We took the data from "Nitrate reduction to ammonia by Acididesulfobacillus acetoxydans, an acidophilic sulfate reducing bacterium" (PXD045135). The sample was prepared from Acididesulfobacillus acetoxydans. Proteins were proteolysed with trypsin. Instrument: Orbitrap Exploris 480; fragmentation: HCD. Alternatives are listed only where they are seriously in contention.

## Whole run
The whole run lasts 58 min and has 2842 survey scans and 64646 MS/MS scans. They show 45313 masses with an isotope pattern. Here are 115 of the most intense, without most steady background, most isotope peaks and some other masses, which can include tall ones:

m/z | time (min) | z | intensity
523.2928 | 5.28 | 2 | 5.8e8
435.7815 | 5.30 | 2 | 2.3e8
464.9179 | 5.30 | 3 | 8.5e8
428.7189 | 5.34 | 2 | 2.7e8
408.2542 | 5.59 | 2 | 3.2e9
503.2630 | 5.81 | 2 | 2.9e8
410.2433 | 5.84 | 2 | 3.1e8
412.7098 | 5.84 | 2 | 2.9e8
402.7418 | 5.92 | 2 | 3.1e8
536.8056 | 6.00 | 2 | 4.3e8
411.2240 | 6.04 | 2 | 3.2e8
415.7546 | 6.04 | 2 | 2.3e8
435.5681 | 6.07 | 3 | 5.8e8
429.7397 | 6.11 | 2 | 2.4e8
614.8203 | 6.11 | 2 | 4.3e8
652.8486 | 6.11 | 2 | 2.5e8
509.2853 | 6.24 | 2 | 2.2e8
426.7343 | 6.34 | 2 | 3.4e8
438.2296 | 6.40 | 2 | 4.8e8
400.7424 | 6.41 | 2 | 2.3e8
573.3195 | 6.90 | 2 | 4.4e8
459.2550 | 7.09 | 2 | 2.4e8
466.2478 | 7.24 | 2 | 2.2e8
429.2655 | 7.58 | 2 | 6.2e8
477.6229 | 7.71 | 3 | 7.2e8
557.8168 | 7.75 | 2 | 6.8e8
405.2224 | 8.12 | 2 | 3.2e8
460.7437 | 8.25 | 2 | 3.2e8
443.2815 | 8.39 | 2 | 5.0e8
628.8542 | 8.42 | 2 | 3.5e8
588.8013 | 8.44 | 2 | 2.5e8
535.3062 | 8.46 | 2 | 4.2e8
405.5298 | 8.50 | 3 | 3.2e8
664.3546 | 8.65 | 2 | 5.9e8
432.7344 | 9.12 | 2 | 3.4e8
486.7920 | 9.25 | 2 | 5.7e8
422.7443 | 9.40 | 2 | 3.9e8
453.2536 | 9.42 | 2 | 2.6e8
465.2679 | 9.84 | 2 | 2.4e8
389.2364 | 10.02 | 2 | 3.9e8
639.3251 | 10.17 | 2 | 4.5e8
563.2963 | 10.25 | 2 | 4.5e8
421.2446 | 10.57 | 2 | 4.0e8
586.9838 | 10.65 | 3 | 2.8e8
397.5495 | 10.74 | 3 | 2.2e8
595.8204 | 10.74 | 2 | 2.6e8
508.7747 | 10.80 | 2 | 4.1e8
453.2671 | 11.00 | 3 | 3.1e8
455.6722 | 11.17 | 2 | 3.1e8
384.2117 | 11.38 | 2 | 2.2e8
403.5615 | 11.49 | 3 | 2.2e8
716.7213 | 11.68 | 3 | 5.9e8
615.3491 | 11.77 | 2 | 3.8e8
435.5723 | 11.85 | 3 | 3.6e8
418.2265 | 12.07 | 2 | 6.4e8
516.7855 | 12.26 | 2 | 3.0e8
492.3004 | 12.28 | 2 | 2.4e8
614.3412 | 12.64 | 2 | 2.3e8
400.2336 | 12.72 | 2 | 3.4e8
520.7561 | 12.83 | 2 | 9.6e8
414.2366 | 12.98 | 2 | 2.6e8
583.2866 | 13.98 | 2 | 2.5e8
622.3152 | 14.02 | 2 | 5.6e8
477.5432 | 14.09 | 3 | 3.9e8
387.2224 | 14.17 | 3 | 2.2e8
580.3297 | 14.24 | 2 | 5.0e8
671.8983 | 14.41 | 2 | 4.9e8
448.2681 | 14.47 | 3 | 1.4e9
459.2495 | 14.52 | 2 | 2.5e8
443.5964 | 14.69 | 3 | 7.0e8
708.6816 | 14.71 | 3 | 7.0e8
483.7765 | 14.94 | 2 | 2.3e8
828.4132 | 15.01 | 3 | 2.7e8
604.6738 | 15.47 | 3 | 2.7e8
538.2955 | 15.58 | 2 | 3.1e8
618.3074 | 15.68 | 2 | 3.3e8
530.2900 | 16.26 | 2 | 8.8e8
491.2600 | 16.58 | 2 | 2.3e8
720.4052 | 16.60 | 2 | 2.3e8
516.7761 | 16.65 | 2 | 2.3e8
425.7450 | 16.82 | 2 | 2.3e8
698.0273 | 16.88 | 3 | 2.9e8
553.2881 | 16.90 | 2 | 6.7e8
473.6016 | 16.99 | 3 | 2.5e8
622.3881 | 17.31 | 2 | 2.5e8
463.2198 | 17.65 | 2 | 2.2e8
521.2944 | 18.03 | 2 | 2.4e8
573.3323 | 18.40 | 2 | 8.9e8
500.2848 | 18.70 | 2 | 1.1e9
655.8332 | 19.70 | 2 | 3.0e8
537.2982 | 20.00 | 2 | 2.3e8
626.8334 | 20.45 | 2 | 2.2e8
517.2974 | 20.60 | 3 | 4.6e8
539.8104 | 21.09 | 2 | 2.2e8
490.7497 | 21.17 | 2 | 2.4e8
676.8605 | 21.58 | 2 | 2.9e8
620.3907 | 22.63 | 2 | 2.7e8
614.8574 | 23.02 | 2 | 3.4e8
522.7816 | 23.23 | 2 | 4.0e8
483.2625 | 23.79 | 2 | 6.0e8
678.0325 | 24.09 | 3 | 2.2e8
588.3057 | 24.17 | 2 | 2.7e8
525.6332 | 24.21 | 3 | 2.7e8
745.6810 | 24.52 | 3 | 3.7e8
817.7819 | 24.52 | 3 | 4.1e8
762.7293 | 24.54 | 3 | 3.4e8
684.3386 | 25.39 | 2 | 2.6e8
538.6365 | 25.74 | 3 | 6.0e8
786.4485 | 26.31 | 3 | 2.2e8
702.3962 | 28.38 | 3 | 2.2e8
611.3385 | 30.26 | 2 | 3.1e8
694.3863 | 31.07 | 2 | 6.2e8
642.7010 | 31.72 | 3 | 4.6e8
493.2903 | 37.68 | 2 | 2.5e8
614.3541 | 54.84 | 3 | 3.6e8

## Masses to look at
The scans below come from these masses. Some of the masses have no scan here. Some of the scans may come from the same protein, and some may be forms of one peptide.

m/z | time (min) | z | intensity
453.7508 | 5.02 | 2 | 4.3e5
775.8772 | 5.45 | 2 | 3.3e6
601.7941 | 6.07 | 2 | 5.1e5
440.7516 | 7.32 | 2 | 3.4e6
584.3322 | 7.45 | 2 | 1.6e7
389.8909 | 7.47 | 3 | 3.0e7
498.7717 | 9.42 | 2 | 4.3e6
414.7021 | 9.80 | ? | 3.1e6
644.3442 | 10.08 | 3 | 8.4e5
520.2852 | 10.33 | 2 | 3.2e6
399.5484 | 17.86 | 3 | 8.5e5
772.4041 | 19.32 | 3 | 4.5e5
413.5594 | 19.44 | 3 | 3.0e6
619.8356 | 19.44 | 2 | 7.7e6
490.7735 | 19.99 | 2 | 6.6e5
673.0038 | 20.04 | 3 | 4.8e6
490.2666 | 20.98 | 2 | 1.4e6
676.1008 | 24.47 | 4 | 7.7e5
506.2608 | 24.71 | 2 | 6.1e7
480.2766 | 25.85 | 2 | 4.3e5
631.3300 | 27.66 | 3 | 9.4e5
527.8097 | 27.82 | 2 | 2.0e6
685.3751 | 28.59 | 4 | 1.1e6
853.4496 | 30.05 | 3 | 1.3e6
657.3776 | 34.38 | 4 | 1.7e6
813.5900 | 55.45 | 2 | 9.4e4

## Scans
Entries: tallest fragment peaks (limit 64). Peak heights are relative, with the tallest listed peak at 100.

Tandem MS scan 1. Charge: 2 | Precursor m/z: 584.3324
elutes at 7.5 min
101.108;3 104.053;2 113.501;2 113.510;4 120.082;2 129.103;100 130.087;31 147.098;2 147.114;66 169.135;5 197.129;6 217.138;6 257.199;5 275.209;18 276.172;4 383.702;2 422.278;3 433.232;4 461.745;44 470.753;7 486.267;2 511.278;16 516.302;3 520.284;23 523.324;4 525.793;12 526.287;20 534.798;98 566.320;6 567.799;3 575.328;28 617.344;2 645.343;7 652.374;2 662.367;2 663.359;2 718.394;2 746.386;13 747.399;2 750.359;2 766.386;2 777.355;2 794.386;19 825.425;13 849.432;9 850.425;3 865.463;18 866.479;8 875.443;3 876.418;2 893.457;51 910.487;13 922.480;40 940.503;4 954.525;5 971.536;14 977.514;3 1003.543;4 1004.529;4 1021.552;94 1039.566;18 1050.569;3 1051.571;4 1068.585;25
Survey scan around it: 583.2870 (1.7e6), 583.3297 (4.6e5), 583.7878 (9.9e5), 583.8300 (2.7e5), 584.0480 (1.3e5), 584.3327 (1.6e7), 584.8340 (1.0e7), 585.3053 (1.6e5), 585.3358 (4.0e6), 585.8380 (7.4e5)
Interpretation: VPYRETFKK, probability 0.99
Fragment ions: 101.108 = immonium K; 120.082 = immonium F; 129.103 = y_1-H2O; 130.087 = y_1-NH3; 147.114 = y_1; 169.135 = a_2; 197.129 = b_2; 257.199 = y_2-H2O; 275.209 = y_2; 276.172 = internal FK; 422.278 = y_3; 486.267 = y_7++; 511.278 = b_8++; 523.324 = y_4; 525.793 = y_8-H2O++; 526.287 = y_8-NH3++; 534.798 = y_8++; 575.328 = precursor-H2O++; 617.344 = a_5; 645.343 = b_5; 652.374 = y_5; 718.394 = a_6; 746.386 = b_6; 794.386 = internal PYRETF; 865.463 = a_7; 875.443 = b_7-H2O; 893.457 = b_7; 971.536 = y_7; 1003.543 = b_8-H2O; 1004.529 = b_8-NH3; 1021.552 = b_8; 1050.569 = y_8-H2O; 1051.571 = y_8-NH3; 1068.585 = y_8

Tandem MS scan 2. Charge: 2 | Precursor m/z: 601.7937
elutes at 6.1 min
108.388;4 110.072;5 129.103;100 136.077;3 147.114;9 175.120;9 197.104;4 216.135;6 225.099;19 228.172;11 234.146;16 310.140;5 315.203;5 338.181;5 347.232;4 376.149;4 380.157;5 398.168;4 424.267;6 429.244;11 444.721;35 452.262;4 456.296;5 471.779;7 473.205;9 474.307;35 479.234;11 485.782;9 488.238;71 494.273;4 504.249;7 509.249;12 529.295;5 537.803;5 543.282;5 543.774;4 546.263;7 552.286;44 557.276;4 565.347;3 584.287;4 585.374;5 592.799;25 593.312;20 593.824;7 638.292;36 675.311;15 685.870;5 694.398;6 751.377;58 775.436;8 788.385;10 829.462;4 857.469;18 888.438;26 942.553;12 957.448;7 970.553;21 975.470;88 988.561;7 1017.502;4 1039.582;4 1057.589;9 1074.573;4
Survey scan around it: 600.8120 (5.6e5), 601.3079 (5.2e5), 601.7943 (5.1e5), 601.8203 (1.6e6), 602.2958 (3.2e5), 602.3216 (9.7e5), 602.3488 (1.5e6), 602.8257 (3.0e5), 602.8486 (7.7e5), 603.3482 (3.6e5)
Interpretation: QGQTLEQENR, probability 0.90
Fragment ions: 175.120 = y_1; 398.168 = b_4-NH3; 509.249 = y_8++; 546.263 = y_4; 675.311 = y_5; 788.385 = y_6; 1017.502 = y_8

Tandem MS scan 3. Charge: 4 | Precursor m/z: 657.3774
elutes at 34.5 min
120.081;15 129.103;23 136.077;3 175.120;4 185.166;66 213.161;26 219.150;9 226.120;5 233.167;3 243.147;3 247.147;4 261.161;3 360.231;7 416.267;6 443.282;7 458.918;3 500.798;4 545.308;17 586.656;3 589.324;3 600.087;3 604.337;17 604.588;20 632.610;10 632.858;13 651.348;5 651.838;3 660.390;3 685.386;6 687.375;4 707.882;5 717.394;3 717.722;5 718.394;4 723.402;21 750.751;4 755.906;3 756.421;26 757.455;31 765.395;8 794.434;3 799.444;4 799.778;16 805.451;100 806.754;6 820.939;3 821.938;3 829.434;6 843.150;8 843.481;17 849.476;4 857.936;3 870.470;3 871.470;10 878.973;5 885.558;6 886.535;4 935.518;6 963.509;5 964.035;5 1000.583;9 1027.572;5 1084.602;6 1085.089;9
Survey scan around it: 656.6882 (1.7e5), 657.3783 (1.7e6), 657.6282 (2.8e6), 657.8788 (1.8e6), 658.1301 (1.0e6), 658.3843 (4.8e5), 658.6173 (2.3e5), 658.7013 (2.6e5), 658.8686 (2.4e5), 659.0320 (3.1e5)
Interpretation: VIFVNKLDRENANLDKVLEQLR, probability 0.99
Fragment ions: 120.081 = immonium F; 175.120 = y_1; 185.166 = a_2; 213.161 = b_2; 219.150 = internal FV-CO; 233.167 = internal IF-CO; 243.147 = internal NK; 247.147 = internal FV; 261.161 = internal IF; 360.231 = b_3; 416.267 = y_3; 443.282 = y_7++; 500.798 = y_8++; 545.308 = y_4; 604.337 = y_20++++; 604.588 = y_20++++ iso1; 632.610 = y_21++++; 632.858 = y_21++++ iso1; 685.386 = y_17+++; 723.402 = y_18+++; 756.421 = y_19+++; 757.455 = y_6; 805.451 = y_20+++; 843.150 = y_21+++; 843.481 = y_21+++ iso1; 849.476 = y_14++; 871.470 = b_15++; 885.558 = y_7; 935.518 = b_16++; 1000.583 = y_8; 1027.572 = y_17++; 1084.602 = y_18++

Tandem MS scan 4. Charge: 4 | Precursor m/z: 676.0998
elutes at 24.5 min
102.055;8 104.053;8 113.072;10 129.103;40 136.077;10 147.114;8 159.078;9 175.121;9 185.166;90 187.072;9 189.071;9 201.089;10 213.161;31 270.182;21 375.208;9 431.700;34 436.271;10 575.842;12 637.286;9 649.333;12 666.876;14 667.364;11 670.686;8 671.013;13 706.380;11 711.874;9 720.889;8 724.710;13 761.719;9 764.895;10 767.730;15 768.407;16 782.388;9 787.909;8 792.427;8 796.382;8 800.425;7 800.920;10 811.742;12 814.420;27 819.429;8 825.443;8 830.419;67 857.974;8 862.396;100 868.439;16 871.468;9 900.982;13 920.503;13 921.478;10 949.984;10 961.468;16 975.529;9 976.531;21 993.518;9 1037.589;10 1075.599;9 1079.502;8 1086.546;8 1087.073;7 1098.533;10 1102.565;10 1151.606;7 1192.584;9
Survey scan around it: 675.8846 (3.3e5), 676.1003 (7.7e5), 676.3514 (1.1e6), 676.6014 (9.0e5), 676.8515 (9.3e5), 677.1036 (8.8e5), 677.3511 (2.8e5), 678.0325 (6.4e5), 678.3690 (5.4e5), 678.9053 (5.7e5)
Interpretation: VLGMEADGKYQVIKAHVPQAEMMR, probability 0.99
Fragment ions: 102.055 = immonium E; 104.053 = immonium M; 136.077 = immonium Y; 159.078 = internal AD-CO; 175.121 = y_1; 185.166 = a_2; 187.072 = internal AD; 189.071 = internal GM; 201.089 = internal EA; 213.161 = b_2; 270.182 = b_3; 431.700 = y_7++; 436.271 = internal KAHV; 637.286 = y_5; 649.333 = y_11++; 724.710 = y_19+++; 767.730 = y_20+++; 819.429 = y_14++; 830.419 = y_22+++; 862.396 = y_7; 900.982 = y_15++; 920.503 = b_17++; 961.468 = y_8; 993.518 = y_17++; 1086.546 = y_19++; 1098.533 = y_9; 1192.584 = b_11

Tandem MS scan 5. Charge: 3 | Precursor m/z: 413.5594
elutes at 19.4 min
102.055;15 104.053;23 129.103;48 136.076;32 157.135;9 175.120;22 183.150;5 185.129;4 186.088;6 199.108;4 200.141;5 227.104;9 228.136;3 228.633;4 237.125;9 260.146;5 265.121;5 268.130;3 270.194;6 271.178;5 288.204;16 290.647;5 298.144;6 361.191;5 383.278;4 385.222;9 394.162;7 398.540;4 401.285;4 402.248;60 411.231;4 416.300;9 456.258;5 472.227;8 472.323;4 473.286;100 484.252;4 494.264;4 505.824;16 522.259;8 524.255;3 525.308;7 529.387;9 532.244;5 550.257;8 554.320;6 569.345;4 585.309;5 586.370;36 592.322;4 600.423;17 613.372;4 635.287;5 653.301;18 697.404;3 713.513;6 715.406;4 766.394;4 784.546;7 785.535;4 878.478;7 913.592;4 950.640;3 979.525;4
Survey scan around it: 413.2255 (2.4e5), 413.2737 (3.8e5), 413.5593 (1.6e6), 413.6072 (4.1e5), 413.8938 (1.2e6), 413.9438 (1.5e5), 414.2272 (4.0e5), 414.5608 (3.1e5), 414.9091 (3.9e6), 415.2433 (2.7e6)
Interpretation: MKTYELANLR, probability 0.99
Fragment ions: 102.055 = immonium E; 104.053 = immonium M; 136.076 = immonium Y; 157.135 = internal LA-CO; 175.120 = y_1; 185.129 = internal LA; 186.088 = internal AN; 200.141 = internal NL-CO; 228.136 = internal NL; 228.633 = y_4-NH3++; 237.125 = internal TY-CO; 260.146 = b_2; 265.121 = internal TY; 270.194 = y_2-H2O; 271.178 = y_2-NH3; 288.204 = y_2; 361.191 = b_3; 385.222 = y_3-NH3; 394.162 = internal TYE; 402.248 = y_3; 456.258 = y_4-NH3; 473.286 = y_4; 522.259 = internal KTYE; 524.255 = b_4; 554.320 = y_9++; 569.345 = y_5-NH3; 586.370 = y_5; 635.287 = b_5-H2O; 653.301 = b_5; 697.404 = y_6-H2O; 715.406 = y_6; 878.478 = y_7; 979.525 = y_8

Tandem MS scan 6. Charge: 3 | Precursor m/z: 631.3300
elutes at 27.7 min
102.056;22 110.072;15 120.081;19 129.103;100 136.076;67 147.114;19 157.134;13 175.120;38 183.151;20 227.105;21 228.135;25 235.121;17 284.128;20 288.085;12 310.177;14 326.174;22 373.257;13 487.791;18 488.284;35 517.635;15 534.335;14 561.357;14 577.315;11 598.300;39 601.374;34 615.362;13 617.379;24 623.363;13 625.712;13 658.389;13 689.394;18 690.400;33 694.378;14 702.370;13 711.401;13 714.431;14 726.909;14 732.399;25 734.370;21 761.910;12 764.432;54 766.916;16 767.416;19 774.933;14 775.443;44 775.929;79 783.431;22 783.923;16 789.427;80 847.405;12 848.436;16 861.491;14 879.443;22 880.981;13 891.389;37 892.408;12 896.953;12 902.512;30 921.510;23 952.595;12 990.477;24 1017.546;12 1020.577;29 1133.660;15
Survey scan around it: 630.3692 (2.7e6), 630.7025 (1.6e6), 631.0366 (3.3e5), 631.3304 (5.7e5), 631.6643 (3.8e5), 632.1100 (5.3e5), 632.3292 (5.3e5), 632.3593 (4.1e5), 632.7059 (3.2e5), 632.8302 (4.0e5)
Interpretation: VPEVFM(ox)GDVIGDLNSKR, probability 0.99
Fragment ions: 102.056 = immonium E; 120.081 = immonium F; 175.120 = y_1; 326.174 = b_3; 617.379 = y_5; 702.370 = y_13-CH4SO++; 732.399 = y_6; 734.370 = y_13++; 789.427 = y_7; 848.436 = y_15++; 891.389 = b_8; 896.953 = y_16++; 902.512 = y_8; 990.477 = b_9
Probable second peptide in the scan: IAVLDRTKEPGSPGEPLYLDVVR, charge 4, m/z 631.86; its peaks: 373.257 = y_3; 488.284 = y_4; 601.374 = y_5; 764.432 = y_6

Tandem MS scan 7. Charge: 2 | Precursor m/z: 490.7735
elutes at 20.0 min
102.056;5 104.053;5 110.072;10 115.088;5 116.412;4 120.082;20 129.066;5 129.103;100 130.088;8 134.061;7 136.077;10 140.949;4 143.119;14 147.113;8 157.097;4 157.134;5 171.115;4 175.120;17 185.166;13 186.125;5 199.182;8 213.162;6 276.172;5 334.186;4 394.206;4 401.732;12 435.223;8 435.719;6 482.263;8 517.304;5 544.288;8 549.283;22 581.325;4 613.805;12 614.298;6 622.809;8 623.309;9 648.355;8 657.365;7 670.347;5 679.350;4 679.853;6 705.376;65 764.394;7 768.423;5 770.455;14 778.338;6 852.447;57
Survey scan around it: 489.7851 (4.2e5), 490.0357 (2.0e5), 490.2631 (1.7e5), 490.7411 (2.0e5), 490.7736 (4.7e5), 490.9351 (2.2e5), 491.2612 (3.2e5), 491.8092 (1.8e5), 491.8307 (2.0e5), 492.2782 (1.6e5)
Interpretation: KFGVGVSMR, probability 0.99
Fragment ions: 104.053 = immonium M; 120.082 = immonium F; 175.120 = y_1; 276.172 = b_2; 482.263 = precursor-NH3++; 549.283 = y_5; 648.355 = y_6; 705.376 = y_7; 852.447 = y_8

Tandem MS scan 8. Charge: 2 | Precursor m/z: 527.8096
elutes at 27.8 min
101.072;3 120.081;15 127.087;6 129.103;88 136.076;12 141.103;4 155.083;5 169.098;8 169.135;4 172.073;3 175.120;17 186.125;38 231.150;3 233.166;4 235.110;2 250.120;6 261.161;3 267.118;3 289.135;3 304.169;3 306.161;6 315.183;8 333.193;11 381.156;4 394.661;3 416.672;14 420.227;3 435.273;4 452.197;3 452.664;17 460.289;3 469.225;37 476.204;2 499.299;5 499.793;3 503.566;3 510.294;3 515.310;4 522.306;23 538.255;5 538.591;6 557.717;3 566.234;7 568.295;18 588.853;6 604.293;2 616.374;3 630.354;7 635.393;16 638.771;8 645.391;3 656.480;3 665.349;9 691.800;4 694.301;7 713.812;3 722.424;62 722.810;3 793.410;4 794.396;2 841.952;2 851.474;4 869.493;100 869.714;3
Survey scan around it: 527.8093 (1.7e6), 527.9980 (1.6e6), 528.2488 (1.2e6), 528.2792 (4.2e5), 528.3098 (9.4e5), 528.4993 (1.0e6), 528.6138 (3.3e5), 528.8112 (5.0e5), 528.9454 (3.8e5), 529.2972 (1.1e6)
Interpretation: GKFSLSFLR, probability 0.99
Fragment ions: 120.081 = immonium F; 169.098 = b_2-NH3; 175.120 = y_1; 186.125 = b_2; 233.166 = internal FL-CO; 235.110 = internal FS; 261.161 = internal FL; 315.183 = b_3-H2O; 333.193 = b_3; 420.227 = b_4; 435.273 = y_3; 499.299 = y_8++; 522.306 = y_4; 635.393 = y_5; 722.424 = y_6; 851.474 = y_7-H2O; 869.493 = y_7

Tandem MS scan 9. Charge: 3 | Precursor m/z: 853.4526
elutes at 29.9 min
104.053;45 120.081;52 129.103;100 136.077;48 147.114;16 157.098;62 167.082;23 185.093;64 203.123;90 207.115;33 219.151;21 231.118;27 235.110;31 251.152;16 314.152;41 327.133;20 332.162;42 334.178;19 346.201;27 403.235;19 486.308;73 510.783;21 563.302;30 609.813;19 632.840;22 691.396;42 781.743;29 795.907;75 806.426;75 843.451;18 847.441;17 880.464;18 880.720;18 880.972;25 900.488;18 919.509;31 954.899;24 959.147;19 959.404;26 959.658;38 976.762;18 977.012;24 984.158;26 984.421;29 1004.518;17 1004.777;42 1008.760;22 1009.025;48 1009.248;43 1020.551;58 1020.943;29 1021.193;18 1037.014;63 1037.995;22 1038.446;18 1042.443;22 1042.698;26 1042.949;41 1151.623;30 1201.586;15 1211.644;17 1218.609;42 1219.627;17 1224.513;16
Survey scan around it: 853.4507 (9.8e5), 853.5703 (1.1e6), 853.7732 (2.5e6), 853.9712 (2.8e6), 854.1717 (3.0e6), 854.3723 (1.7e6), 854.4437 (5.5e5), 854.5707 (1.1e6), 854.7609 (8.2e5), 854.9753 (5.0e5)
Interpretation: SKGDEDKLSNALTRLAEEDPTIR, probability 0.60 / another sequence or form, probability 0.40
Fragment ions: 486.308 = y_4; 806.426 = b_15-NH3++; 843.451 = y_15++; 847.441 = precursor-H2O+++; 1037.014 = b_19++

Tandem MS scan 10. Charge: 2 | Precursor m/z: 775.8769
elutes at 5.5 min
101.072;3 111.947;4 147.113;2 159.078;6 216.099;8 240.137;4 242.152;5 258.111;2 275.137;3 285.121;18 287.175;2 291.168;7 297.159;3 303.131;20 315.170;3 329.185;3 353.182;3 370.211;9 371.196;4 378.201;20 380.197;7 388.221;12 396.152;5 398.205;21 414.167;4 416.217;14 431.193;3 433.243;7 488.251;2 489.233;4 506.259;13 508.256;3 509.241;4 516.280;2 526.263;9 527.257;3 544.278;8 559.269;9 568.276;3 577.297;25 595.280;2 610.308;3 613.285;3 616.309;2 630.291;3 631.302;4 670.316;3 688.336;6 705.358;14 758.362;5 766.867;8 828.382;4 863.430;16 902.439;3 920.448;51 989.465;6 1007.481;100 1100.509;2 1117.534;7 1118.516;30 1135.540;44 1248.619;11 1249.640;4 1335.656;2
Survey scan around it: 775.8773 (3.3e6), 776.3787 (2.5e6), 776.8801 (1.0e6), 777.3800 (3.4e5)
Interpretation: TGGSLQSGSAQAQSGSK, probability 0.99
Fragment ions: 101.072 = immonium Q; 147.113 = y_1; 159.078 = b_2; 216.099 = b_3; 242.152 = internal LQ; 275.137 = a_4; 285.121 = b_4-H2O; 291.168 = y_3; 303.131 = b_4; 315.170 = internal GGSL; 329.185 = internal SLQ; 378.201 = y_4; 388.221 = a_5; 398.205 = b_5-H2O; 416.217 = b_5; 488.251 = y_5-H2O; 489.233 = y_5-NH3; 506.259 = y_5; 516.280 = a_6; 526.263 = b_6-H2O; 544.278 = b_6; 559.269 = y_12-H2O++; 568.276 = y_12++; 577.297 = y_6; 616.309 = y_13-NH3++; 631.302 = b_7; 670.316 = b_8-H2O; 688.336 = b_8; 705.358 = y_7; 766.867 = precursor-H2O++; 828.382 = b_10-H2O; 863.430 = y_9; 902.439 = y_10-H2O; 920.448 = y_10; 989.465 = y_11-H2O; 1007.481 = y_11; 1117.534 = y_12-H2O; 1118.516 = y_12-NH3; 1135.540 = y_12; 1248.619 = y_13; 1335.656 = y_14

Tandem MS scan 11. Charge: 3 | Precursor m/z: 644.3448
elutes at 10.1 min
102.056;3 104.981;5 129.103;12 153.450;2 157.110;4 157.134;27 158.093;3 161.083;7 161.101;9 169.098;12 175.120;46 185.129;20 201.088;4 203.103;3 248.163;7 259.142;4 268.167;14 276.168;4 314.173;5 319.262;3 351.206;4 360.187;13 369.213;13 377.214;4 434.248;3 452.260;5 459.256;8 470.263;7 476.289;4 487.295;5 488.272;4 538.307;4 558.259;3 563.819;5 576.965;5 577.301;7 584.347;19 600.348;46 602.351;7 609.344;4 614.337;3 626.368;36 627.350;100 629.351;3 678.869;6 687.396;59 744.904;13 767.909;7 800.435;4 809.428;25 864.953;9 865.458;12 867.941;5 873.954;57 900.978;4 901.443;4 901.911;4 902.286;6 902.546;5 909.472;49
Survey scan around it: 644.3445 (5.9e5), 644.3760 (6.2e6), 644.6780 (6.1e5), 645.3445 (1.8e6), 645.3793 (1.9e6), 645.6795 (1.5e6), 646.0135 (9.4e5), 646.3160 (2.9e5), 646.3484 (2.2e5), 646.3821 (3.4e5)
Interpretation: LAEEDPTIRVSKNTETK, probability 0.90
Fragment ions: 102.056 = immonium E; 129.103 = y_1-H2O; 157.134 = a_2; 185.129 = b_2; 248.163 = y_2; 314.173 = b_3; 687.396 = y_12++; 744.904 = y_13++; 800.435 = y_14-H2O++; 809.428 = y_14++; 864.953 = y_15-H2O++; 865.458 = y_15-H2O++ iso1; 873.954 = y_15++; 909.472 = y_16++

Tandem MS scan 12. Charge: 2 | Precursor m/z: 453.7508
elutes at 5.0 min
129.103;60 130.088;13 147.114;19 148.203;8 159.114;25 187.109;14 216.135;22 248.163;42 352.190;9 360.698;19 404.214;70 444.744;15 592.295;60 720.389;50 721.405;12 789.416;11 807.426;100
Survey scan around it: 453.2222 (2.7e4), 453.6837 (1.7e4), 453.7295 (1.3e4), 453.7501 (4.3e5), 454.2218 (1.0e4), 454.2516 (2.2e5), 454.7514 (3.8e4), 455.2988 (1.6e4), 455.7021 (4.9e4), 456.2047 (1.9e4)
Interpretation: VSKNTETK, probability 0.99
Fragment ions: 129.103 = y_1-H2O; 130.088 = y_1-NH3; 147.114 = y_1; 159.114 = a_2; 187.109 = b_2; 216.135 = internal SK; 248.163 = y_2; 352.190 = y_6-NH3++; 360.698 = y_6++; 404.214 = y_7++; 444.744 = precursor-H2O++; 592.295 = y_5; 720.389 = y_6; 789.416 = y_7-H2O; 807.426 = y_7

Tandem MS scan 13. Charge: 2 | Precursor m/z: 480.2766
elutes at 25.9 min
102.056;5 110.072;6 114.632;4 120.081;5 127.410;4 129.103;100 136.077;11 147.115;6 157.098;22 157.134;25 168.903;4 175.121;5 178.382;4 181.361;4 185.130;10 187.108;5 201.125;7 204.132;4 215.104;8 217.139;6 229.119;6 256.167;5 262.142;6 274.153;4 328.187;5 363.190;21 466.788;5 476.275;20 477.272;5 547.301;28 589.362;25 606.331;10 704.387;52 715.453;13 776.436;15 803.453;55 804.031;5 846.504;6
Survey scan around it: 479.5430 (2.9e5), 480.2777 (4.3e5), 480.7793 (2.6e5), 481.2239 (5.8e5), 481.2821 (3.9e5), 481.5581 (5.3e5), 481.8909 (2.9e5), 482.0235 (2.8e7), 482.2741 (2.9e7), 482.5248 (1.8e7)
Interpretation: GVVDILTDK, probability 0.99
Fragment ions: 129.103 = a_2; 147.115 = y_1; 157.098 = b_2; 187.108 = internal VD-CO; 201.125 = internal DI-CO; 215.104 = internal VD; 229.119 = internal DI; 256.167 = b_3; 262.142 = y_2; 328.187 = internal VDI; 363.190 = y_3; 476.275 = y_4; 589.362 = y_5; 704.387 = y_6; 803.453 = y_7

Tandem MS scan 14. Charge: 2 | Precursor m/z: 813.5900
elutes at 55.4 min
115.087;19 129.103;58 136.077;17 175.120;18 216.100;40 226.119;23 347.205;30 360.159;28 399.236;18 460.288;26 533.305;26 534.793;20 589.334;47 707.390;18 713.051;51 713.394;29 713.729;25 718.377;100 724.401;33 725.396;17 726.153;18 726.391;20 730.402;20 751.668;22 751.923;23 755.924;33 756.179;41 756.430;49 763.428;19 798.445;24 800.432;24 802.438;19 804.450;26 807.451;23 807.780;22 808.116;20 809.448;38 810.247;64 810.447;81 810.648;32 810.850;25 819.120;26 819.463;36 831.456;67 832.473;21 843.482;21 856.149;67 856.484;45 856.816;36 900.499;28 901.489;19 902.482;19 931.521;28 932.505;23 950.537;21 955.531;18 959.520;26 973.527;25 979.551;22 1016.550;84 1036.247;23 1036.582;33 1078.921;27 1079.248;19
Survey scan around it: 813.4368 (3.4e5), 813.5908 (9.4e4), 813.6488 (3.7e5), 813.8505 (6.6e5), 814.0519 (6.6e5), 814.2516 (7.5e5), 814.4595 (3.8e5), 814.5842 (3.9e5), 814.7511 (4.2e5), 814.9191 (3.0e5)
Interpretation: not identified

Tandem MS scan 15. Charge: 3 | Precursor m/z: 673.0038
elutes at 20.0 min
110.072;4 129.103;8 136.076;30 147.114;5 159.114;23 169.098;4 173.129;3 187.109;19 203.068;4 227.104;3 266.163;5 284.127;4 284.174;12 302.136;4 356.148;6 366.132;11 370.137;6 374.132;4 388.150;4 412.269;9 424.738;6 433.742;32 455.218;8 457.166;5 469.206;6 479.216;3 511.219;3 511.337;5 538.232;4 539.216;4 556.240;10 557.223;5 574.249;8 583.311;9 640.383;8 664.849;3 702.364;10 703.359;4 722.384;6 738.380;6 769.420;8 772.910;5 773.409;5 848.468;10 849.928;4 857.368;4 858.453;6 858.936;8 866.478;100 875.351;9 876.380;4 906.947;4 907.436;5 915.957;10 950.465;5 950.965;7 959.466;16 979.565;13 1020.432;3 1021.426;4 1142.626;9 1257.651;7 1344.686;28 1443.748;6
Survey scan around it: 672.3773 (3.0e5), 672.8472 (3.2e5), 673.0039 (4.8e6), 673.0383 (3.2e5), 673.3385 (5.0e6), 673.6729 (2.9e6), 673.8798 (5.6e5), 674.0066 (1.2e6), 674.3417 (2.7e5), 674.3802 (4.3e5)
Interpretation: VSDGNTVSDYLPEEVKHK, probability 0.99
Fragment ions: 110.072 = immonium H; 129.103 = y_1-H2O; 136.076 = immonium Y; 147.114 = y_1; 159.114 = a_2; 169.098 = b_2-H2O; 187.109 = b_2; 203.068 = internal SD; 227.104 = internal PE; 266.163 = y_2-H2O; 284.127 = b_3-H2O; 284.174 = y_2; 302.136 = b_3; 356.148 = internal PEE; 366.132 = internal SDY; 374.132 = internal SDGN; 388.150 = internal DGNT; 412.269 = y_3; 424.738 = y_7-H2O++; 433.742 = y_7++; 455.218 = internal PEEV; 479.216 = internal SDYL; 511.337 = y_4; 556.240 = b_6-H2O; 557.223 = b_6-NH3; 574.249 = b_6; 583.311 = internal PEEVK; 640.383 = y_5; 722.384 = y_12++; 769.420 = y_6; 772.910 = y_13++; 773.409 = y_13++ iso1; 848.468 = y_7-H2O; 849.928 = y_15-NH3++; 857.368 = b_9-H2O; 866.478 = y_7; 906.947 = y_16-H2O++; 907.436 = y_16-NH3++; 915.957 = y_16++; 950.465 = y_17-H2O++; 950.965 = y_17-NH3++; 959.466 = y_17++; 979.565 = y_8; 1020.432 = b_10-H2O; 1021.426 = b_10-NH3; 1142.626 = y_9; 1257.651 = y_10; 1344.686 = y_11; 1443.748 = y_12

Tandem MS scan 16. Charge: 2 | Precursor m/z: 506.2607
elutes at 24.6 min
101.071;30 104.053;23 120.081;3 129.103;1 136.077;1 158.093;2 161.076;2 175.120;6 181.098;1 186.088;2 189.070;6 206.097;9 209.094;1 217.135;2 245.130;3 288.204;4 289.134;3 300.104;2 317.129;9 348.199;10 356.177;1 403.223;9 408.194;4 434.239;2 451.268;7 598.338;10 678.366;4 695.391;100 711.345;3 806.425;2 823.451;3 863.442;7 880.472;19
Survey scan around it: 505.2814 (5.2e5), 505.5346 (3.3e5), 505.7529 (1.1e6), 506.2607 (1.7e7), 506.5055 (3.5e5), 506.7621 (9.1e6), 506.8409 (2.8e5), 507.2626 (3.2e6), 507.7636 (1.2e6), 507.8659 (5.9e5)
Interpretation: MGQPFYLR, probability 0.99
Fragment ions: 101.071 = immonium Q; 104.053 = immonium M; 120.081 = immonium F; 136.077 = immonium Y; 158.093 = y_1-NH3; 161.076 = a_2; 175.120 = y_1; 186.088 = internal GQ; 189.070 = b_2; 217.135 = internal PF-CO; 245.130 = internal PF; 288.204 = y_2; 289.134 = a_3; 300.104 = b_3-NH3; 317.129 = b_3; 348.199 = y_5++; 408.194 = internal PFY; 434.239 = y_3-NH3; 451.268 = y_3; 598.338 = y_4; 678.366 = y_5-NH3; 695.391 = y_5; 806.425 = y_6-NH3; 823.451 = y_6; 863.442 = y_7-NH3; 880.472 = y_7

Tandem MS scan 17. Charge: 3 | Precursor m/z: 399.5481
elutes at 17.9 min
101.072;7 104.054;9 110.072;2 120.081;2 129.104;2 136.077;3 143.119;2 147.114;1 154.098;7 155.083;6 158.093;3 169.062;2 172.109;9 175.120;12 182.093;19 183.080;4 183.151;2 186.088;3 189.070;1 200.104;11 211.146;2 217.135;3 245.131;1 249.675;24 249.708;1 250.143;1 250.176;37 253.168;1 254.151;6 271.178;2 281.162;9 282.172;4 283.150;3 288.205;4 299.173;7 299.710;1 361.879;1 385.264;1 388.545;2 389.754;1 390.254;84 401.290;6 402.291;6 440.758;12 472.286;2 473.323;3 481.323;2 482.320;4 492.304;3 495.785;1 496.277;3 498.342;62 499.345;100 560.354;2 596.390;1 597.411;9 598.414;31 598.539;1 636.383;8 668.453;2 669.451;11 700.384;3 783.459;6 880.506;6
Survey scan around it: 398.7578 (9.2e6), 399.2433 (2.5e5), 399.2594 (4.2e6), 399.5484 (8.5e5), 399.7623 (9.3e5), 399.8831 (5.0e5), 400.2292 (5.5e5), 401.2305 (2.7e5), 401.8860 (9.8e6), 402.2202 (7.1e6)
Against scan 16, the neutral mass is about 185.12 Da heavier. Shared peaks include that scan's b_2. Moved by the same mass, divided by the ion's charge: scan 16's y_2 to 473.323 (y_4 here), y_3 to 636.383 (y_5 here), y_4 to 783.459 (y_6 here), y_5 to 880.506 (y_7 here), y_5++ to 440.758 (y_7++ here).
Interpretation: MGQPFYLRGK, probability 0.90
Fragment ions: 101.072 = immonium Q; 104.054 = immonium M; 120.081 = immonium F; 129.104 = y_1-H2O; 136.077 = immonium Y; 147.114 = y_1; 172.109 = y_3-NH3++; 189.070 = b_2; 440.758 = y_7++; 473.323 = y_4; 496.277 = y_8-NH3++; 636.383 = y_5; 783.459 = y_6; 880.506 = y_7

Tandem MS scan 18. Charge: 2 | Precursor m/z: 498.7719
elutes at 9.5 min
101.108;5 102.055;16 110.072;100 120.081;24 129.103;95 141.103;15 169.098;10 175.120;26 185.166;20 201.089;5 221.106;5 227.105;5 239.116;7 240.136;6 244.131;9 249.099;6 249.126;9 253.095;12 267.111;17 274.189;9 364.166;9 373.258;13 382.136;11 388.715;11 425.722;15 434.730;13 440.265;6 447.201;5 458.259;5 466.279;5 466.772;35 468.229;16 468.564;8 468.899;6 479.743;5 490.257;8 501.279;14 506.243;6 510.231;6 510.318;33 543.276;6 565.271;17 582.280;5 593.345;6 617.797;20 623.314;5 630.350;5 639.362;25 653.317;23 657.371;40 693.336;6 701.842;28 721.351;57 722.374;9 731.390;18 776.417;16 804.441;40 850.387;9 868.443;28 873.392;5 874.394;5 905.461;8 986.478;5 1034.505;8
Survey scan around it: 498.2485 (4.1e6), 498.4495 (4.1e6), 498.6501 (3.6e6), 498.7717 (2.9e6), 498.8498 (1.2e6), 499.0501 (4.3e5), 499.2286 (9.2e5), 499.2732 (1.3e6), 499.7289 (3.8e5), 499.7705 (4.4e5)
Relative to scan 7, the neutral mass is about 16.00 Da heavier. Recurring here: scan 7's y_1. Shifted by that mass: scan 7's y_5 to 565.271, y_8 to 868.443.
Interpretation: KFGVGVSM(ox)R, probability 0.90
Fragment ions: 101.108 = a_1; 120.081 = immonium F; 175.120 = y_1; 425.722 = y_8-H2O++; 466.772 = precursor-CH4SO++; 490.257 = precursor-NH3++; 501.279 = y_5-CH4SO; 565.271 = y_5; 657.371 = b_7-H2O; 804.441 = y_8-CH4SO; 868.443 = y_8
Probable second peptide in the scan: VLKDHEPEHPAAEEEHEHVVR, charge 5, m/z 498.25; its peaks: 274.189 = y_2; 373.258 = y_3; 510.318 = y_4; 639.362 = y_5; 776.417 = y_6; 905.461 = y_7; 1034.505 = y_8

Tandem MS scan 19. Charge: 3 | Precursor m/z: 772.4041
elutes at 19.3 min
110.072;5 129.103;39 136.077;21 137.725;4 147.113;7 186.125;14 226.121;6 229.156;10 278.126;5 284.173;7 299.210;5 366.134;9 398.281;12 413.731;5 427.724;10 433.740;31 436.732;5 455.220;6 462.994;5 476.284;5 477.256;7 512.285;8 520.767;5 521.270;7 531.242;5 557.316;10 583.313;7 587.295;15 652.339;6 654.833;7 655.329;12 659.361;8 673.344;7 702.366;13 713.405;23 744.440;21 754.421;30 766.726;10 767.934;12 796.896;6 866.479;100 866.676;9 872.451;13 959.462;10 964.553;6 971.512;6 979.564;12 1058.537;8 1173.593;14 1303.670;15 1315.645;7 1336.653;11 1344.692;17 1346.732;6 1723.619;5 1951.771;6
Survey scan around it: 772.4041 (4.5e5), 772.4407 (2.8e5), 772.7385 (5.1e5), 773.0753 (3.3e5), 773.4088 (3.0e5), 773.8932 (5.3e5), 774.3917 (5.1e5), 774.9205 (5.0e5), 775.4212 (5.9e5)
Relative to scan 15, the neutral mass is about 298.20 Da heavier. The peaks in common include that scan's y_1, y_2, y_7, y_7++, y_8, y_11 and y_17++. Shifted by that mass: that scan's b_6 to 872.451 (b_9 here).
Interpretation: LGKVSDGNTVSDYLPEEVKHK, probability 0.99
Fragment ions: 110.072 = immonium H; 129.103 = y_1-H2O; 136.077 = immonium Y; 147.113 = y_1; 186.125 = internal GK; 284.173 = y_2; 299.210 = b_3; 366.134 = internal SDY; 398.281 = b_4; 427.724 = b_9-H2O++; 433.740 = y_7++; 436.732 = b_9++; 455.220 = internal PEEV; 477.256 = b_10-H2O++; 520.767 = b_11-H2O++; 521.270 = b_11-NH3++; 583.313 = b_6-NH3; 587.295 = b_12++; 766.726 = precursor-NH3+++; 866.479 = y_7; 872.451 = b_9; 959.462 = y_17++; 971.512 = b_10; 979.564 = y_8; 1058.537 = b_11; 1173.593 = b_12; 1336.653 = b_13; 1344.692 = y_11

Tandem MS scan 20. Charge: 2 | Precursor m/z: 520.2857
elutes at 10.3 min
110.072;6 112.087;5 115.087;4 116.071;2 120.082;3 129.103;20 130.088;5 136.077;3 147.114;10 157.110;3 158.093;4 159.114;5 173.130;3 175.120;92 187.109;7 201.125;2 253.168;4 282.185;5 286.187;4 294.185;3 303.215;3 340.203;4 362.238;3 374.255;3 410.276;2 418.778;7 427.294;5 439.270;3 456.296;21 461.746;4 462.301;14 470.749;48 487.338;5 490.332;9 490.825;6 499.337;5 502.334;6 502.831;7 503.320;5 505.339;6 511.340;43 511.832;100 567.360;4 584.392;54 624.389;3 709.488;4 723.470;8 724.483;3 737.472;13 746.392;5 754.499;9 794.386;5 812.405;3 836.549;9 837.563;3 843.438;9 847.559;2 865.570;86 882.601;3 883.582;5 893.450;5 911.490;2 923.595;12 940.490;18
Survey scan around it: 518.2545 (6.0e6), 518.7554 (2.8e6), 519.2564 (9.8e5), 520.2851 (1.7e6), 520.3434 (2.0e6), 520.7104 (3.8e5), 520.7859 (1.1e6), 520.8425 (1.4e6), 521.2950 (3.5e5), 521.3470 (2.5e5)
Compared with scan 1, the neutral mass is about 128.09 Da lighter. Shared peaks include that scan's b_6, b_7 and y_1. Shifted by that mass, divided by the ion's charge: scan 1's y_3 to 294.185 (y_2 here), y_7 to 843.438 (y_6 here), y_8 to 940.490 (y_7 here), y_8++ to 470.749 (y_7++ here).
Interpretation: VPYRETFK, probability 0.90
Fragment ions: 112.087 = immonium R-NH3; 120.082 = immonium F; 129.103 = y_1-H2O; 130.088 = y_1-NH3; 136.077 = immonium Y; 147.114 = y_1; 294.185 = y_2; 461.746 = y_7-H2O++; 470.749 = y_7++; 746.392 = b_6; 843.438 = y_6; 893.450 = b_7; 940.490 = y_7

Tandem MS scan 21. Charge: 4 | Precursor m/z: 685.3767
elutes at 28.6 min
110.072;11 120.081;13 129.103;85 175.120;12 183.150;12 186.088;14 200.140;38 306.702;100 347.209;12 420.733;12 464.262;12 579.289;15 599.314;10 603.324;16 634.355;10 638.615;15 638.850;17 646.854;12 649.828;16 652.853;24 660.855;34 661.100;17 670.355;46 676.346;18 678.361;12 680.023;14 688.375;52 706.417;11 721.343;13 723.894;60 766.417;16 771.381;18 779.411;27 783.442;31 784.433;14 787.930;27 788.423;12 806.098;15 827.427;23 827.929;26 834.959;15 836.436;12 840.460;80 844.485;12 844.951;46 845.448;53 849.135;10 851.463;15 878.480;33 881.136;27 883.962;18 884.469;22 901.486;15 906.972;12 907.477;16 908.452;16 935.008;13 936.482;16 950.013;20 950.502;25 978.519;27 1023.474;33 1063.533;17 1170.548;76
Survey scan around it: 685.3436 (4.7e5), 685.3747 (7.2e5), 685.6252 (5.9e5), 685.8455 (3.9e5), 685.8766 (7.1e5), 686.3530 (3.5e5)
Interpretation: RAELEALGPINQAAVTEYPALAERR, probability 0.99
Fragment ions: 175.120 = y_1; 420.733 = b_8++; 599.314 = b_5; 603.324 = y_10++; 646.854 = b_12++; 652.853 = y_11++; 670.355 = b_6; 688.375 = y_12++; 723.894 = y_13++; 766.417 = b_7-NH3; 779.411 = y_14-NH3++; 783.442 = b_7; 787.930 = y_14++; 836.436 = y_15-NH3++; 840.460 = b_8; 844.951 = y_15++; 845.448 = y_15++ iso1; 901.486 = y_16++; 950.013 = y_17++; 978.519 = y_18++
Probable second peptide in the scan: AKFDETVDAAFR, charge 2, m/z 685.35; its peaks: 200.140 = b_2; 347.209 = b_3; 464.262 = y_4; 579.289 = y_5; 678.361 = y_6; 908.452 = y_8; 1023.474 = y_9; 1170.548 = y_10

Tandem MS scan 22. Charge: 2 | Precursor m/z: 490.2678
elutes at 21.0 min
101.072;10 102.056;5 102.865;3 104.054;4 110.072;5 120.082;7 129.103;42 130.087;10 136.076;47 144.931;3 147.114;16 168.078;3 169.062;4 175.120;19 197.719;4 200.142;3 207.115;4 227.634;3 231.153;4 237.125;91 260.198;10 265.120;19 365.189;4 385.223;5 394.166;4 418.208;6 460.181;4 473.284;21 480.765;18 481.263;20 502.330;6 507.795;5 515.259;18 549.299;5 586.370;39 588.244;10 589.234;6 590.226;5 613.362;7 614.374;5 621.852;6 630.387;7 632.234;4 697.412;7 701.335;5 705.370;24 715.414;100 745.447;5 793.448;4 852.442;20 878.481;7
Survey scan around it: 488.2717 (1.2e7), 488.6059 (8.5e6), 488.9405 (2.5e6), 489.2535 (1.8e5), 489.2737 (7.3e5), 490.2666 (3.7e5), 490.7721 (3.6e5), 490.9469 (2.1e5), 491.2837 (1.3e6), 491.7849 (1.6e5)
Relative to scan 5, this peptide measures about 259.14 Da lighter. Recurring here: scan 5's y_1, y_4, y_5, y_6 and y_7. Moved by the same mass: that scan's b_4 to 265.120 (b_2 here), b_5 to 394.166 (b_3 here).
Interpretation: TYELANLR, probability 0.99
Fragment ions: 102.056 = immonium E; 136.076 = immonium Y; 175.120 = y_1; 237.125 = a_2; 265.120 = b_2; 385.223 = y_3-NH3; 394.166 = b_3; 473.284 = y_4; 481.263 = precursor-H2O++; 586.370 = y_5; 715.414 = y_6; 878.481 = y_7

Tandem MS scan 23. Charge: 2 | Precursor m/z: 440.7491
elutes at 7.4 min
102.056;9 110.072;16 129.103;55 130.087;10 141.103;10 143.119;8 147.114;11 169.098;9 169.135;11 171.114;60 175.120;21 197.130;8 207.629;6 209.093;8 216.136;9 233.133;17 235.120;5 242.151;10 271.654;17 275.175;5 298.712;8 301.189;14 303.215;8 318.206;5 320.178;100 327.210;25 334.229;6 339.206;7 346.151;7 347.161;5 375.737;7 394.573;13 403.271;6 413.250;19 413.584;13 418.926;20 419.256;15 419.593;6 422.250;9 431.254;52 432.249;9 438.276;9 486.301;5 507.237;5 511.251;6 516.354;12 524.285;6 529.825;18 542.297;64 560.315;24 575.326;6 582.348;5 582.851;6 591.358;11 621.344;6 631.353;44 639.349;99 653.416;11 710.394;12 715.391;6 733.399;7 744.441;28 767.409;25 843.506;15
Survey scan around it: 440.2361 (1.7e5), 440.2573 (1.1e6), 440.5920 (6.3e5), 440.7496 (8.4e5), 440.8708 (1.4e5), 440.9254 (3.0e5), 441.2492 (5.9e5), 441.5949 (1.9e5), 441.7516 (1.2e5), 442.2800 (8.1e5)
Interpretation: LGAPPGSPGK, probability 0.99
Fragment ions: 129.103 = y_1-H2O; 130.087 = y_1-NH3; 141.103 = internal AP-CO; 143.119 = a_2; 147.114 = y_1; 169.098 = internal AP; 171.114 = b_2; 242.151 = b_3; 271.654 = y_6++; 301.189 = y_3; 320.178 = y_7++; 339.206 = b_4; 524.285 = y_6-H2O; 542.297 = y_6; 621.344 = y_7-H2O; 639.349 = y_7; 710.394 = y_8; 767.409 = y_9

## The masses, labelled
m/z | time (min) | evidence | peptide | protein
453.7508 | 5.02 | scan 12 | VSKNTETK | Elongation factor G (A0A8S0VWZ4)
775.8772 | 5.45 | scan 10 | TGGSLQSGSAQAQSGSK | Polysaccharide deacetylase (A0A8S0XBW1)
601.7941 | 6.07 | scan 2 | QGQTLEQENR | smc
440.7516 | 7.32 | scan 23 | LGAPPGSPGK | Polysaccharide deacetylase (A0A8S0XBW1)
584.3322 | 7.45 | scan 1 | VPYRETFKK | Elongation factor G (A0A8S0VWZ4)
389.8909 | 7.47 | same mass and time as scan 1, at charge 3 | VPYRETFKK | Elongation factor G (A0A8S0VWZ4)
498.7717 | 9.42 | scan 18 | KFGVGVSM(ox)R | Elongation factor G (A0A8S0VWZ4)
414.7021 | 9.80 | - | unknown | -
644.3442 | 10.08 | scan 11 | LAEEDPTIRVSKNTETK | Elongation factor G (A0A8S0VWZ4)
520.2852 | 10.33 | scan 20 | VPYRETFK | Elongation factor G (A0A8S0VWZ4)
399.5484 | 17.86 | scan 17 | MGQPFYLRGK | Elongation factor G (A0A8S0VWZ4)
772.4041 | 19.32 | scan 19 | LGKVSDGNTVSDYLPEEVKHK | Elongation factor G (A0A8S0VWZ4)
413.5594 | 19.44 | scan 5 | MKTYELANLR | Elongation factor G (A0A8S0VWZ4)
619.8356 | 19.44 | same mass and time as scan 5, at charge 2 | MKTYELANLR | Elongation factor G (A0A8S0VWZ4)
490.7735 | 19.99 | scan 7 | KFGVGVSMR | Elongation factor G (A0A8S0VWZ4)
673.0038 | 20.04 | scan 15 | VSDGNTVSDYLPEEVKHK | Elongation factor G (A0A8S0VWZ4)
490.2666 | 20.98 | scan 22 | TYELANLR | Elongation factor G (A0A8S0VWZ4)
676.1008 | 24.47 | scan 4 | VLGMEADGKYQVIKAHVPQAEMMR | Elongation factor G (A0A8S0VWZ4)
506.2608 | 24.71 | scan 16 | MGQPFYLR | Elongation factor G (A0A8S0VWZ4)
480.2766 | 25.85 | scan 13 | GVVDILTDK | Elongation factor G (A0A8S0VWZ4)
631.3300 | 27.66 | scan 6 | VPEVFM(ox)GDVIGDLNSKR | Elongation factor G (A0A8S0VWZ4)
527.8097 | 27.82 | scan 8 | GKFSLSFLR | Elongation factor G (A0A8S0VWZ4)
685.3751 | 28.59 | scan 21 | RAELEALGPINQAAVTEYPALAERR | smc
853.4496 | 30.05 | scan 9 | SKGDEDKLSNALTRLAEEDPTIR (uncertain) | Elongation factor G (A0A8S0VWZ4), if the peptide is right
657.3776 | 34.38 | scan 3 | VIFVNKLDRENANLDKVLEQLR | Elongation factor G (A0A8S0VWZ4)
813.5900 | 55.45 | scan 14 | unknown | -

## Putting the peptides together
- Scans 1, 3, 4, 5, 6, 7, 8, 11, 12, 13, 15, 16, 17, 18, 19, 20 and 22: 16 peptides of Elongation factor G (DEACI_2069, A0A8S0VWZ4). These scans cover residues 1-10, 39-59, 130-151, 174-182, 330-339, 408-424, 446-454, 458-466, 588-604, 607-630 and 643-651 of its 673 residues. Scan 9 may belong here too.
- Scans 2 and 21: 2 peptides of Chromosome partition protein Smc (smc, A0A8S0WHI2). These scans cover residues 335-344 and 986-1010 of its 1197 residues.
- Scans 10 and 23: 2 peptides of Polysaccharide deacetylase (DEACI_2363, A0A8S0XBW1). These scans cover residues 29-55 of its 306 residues.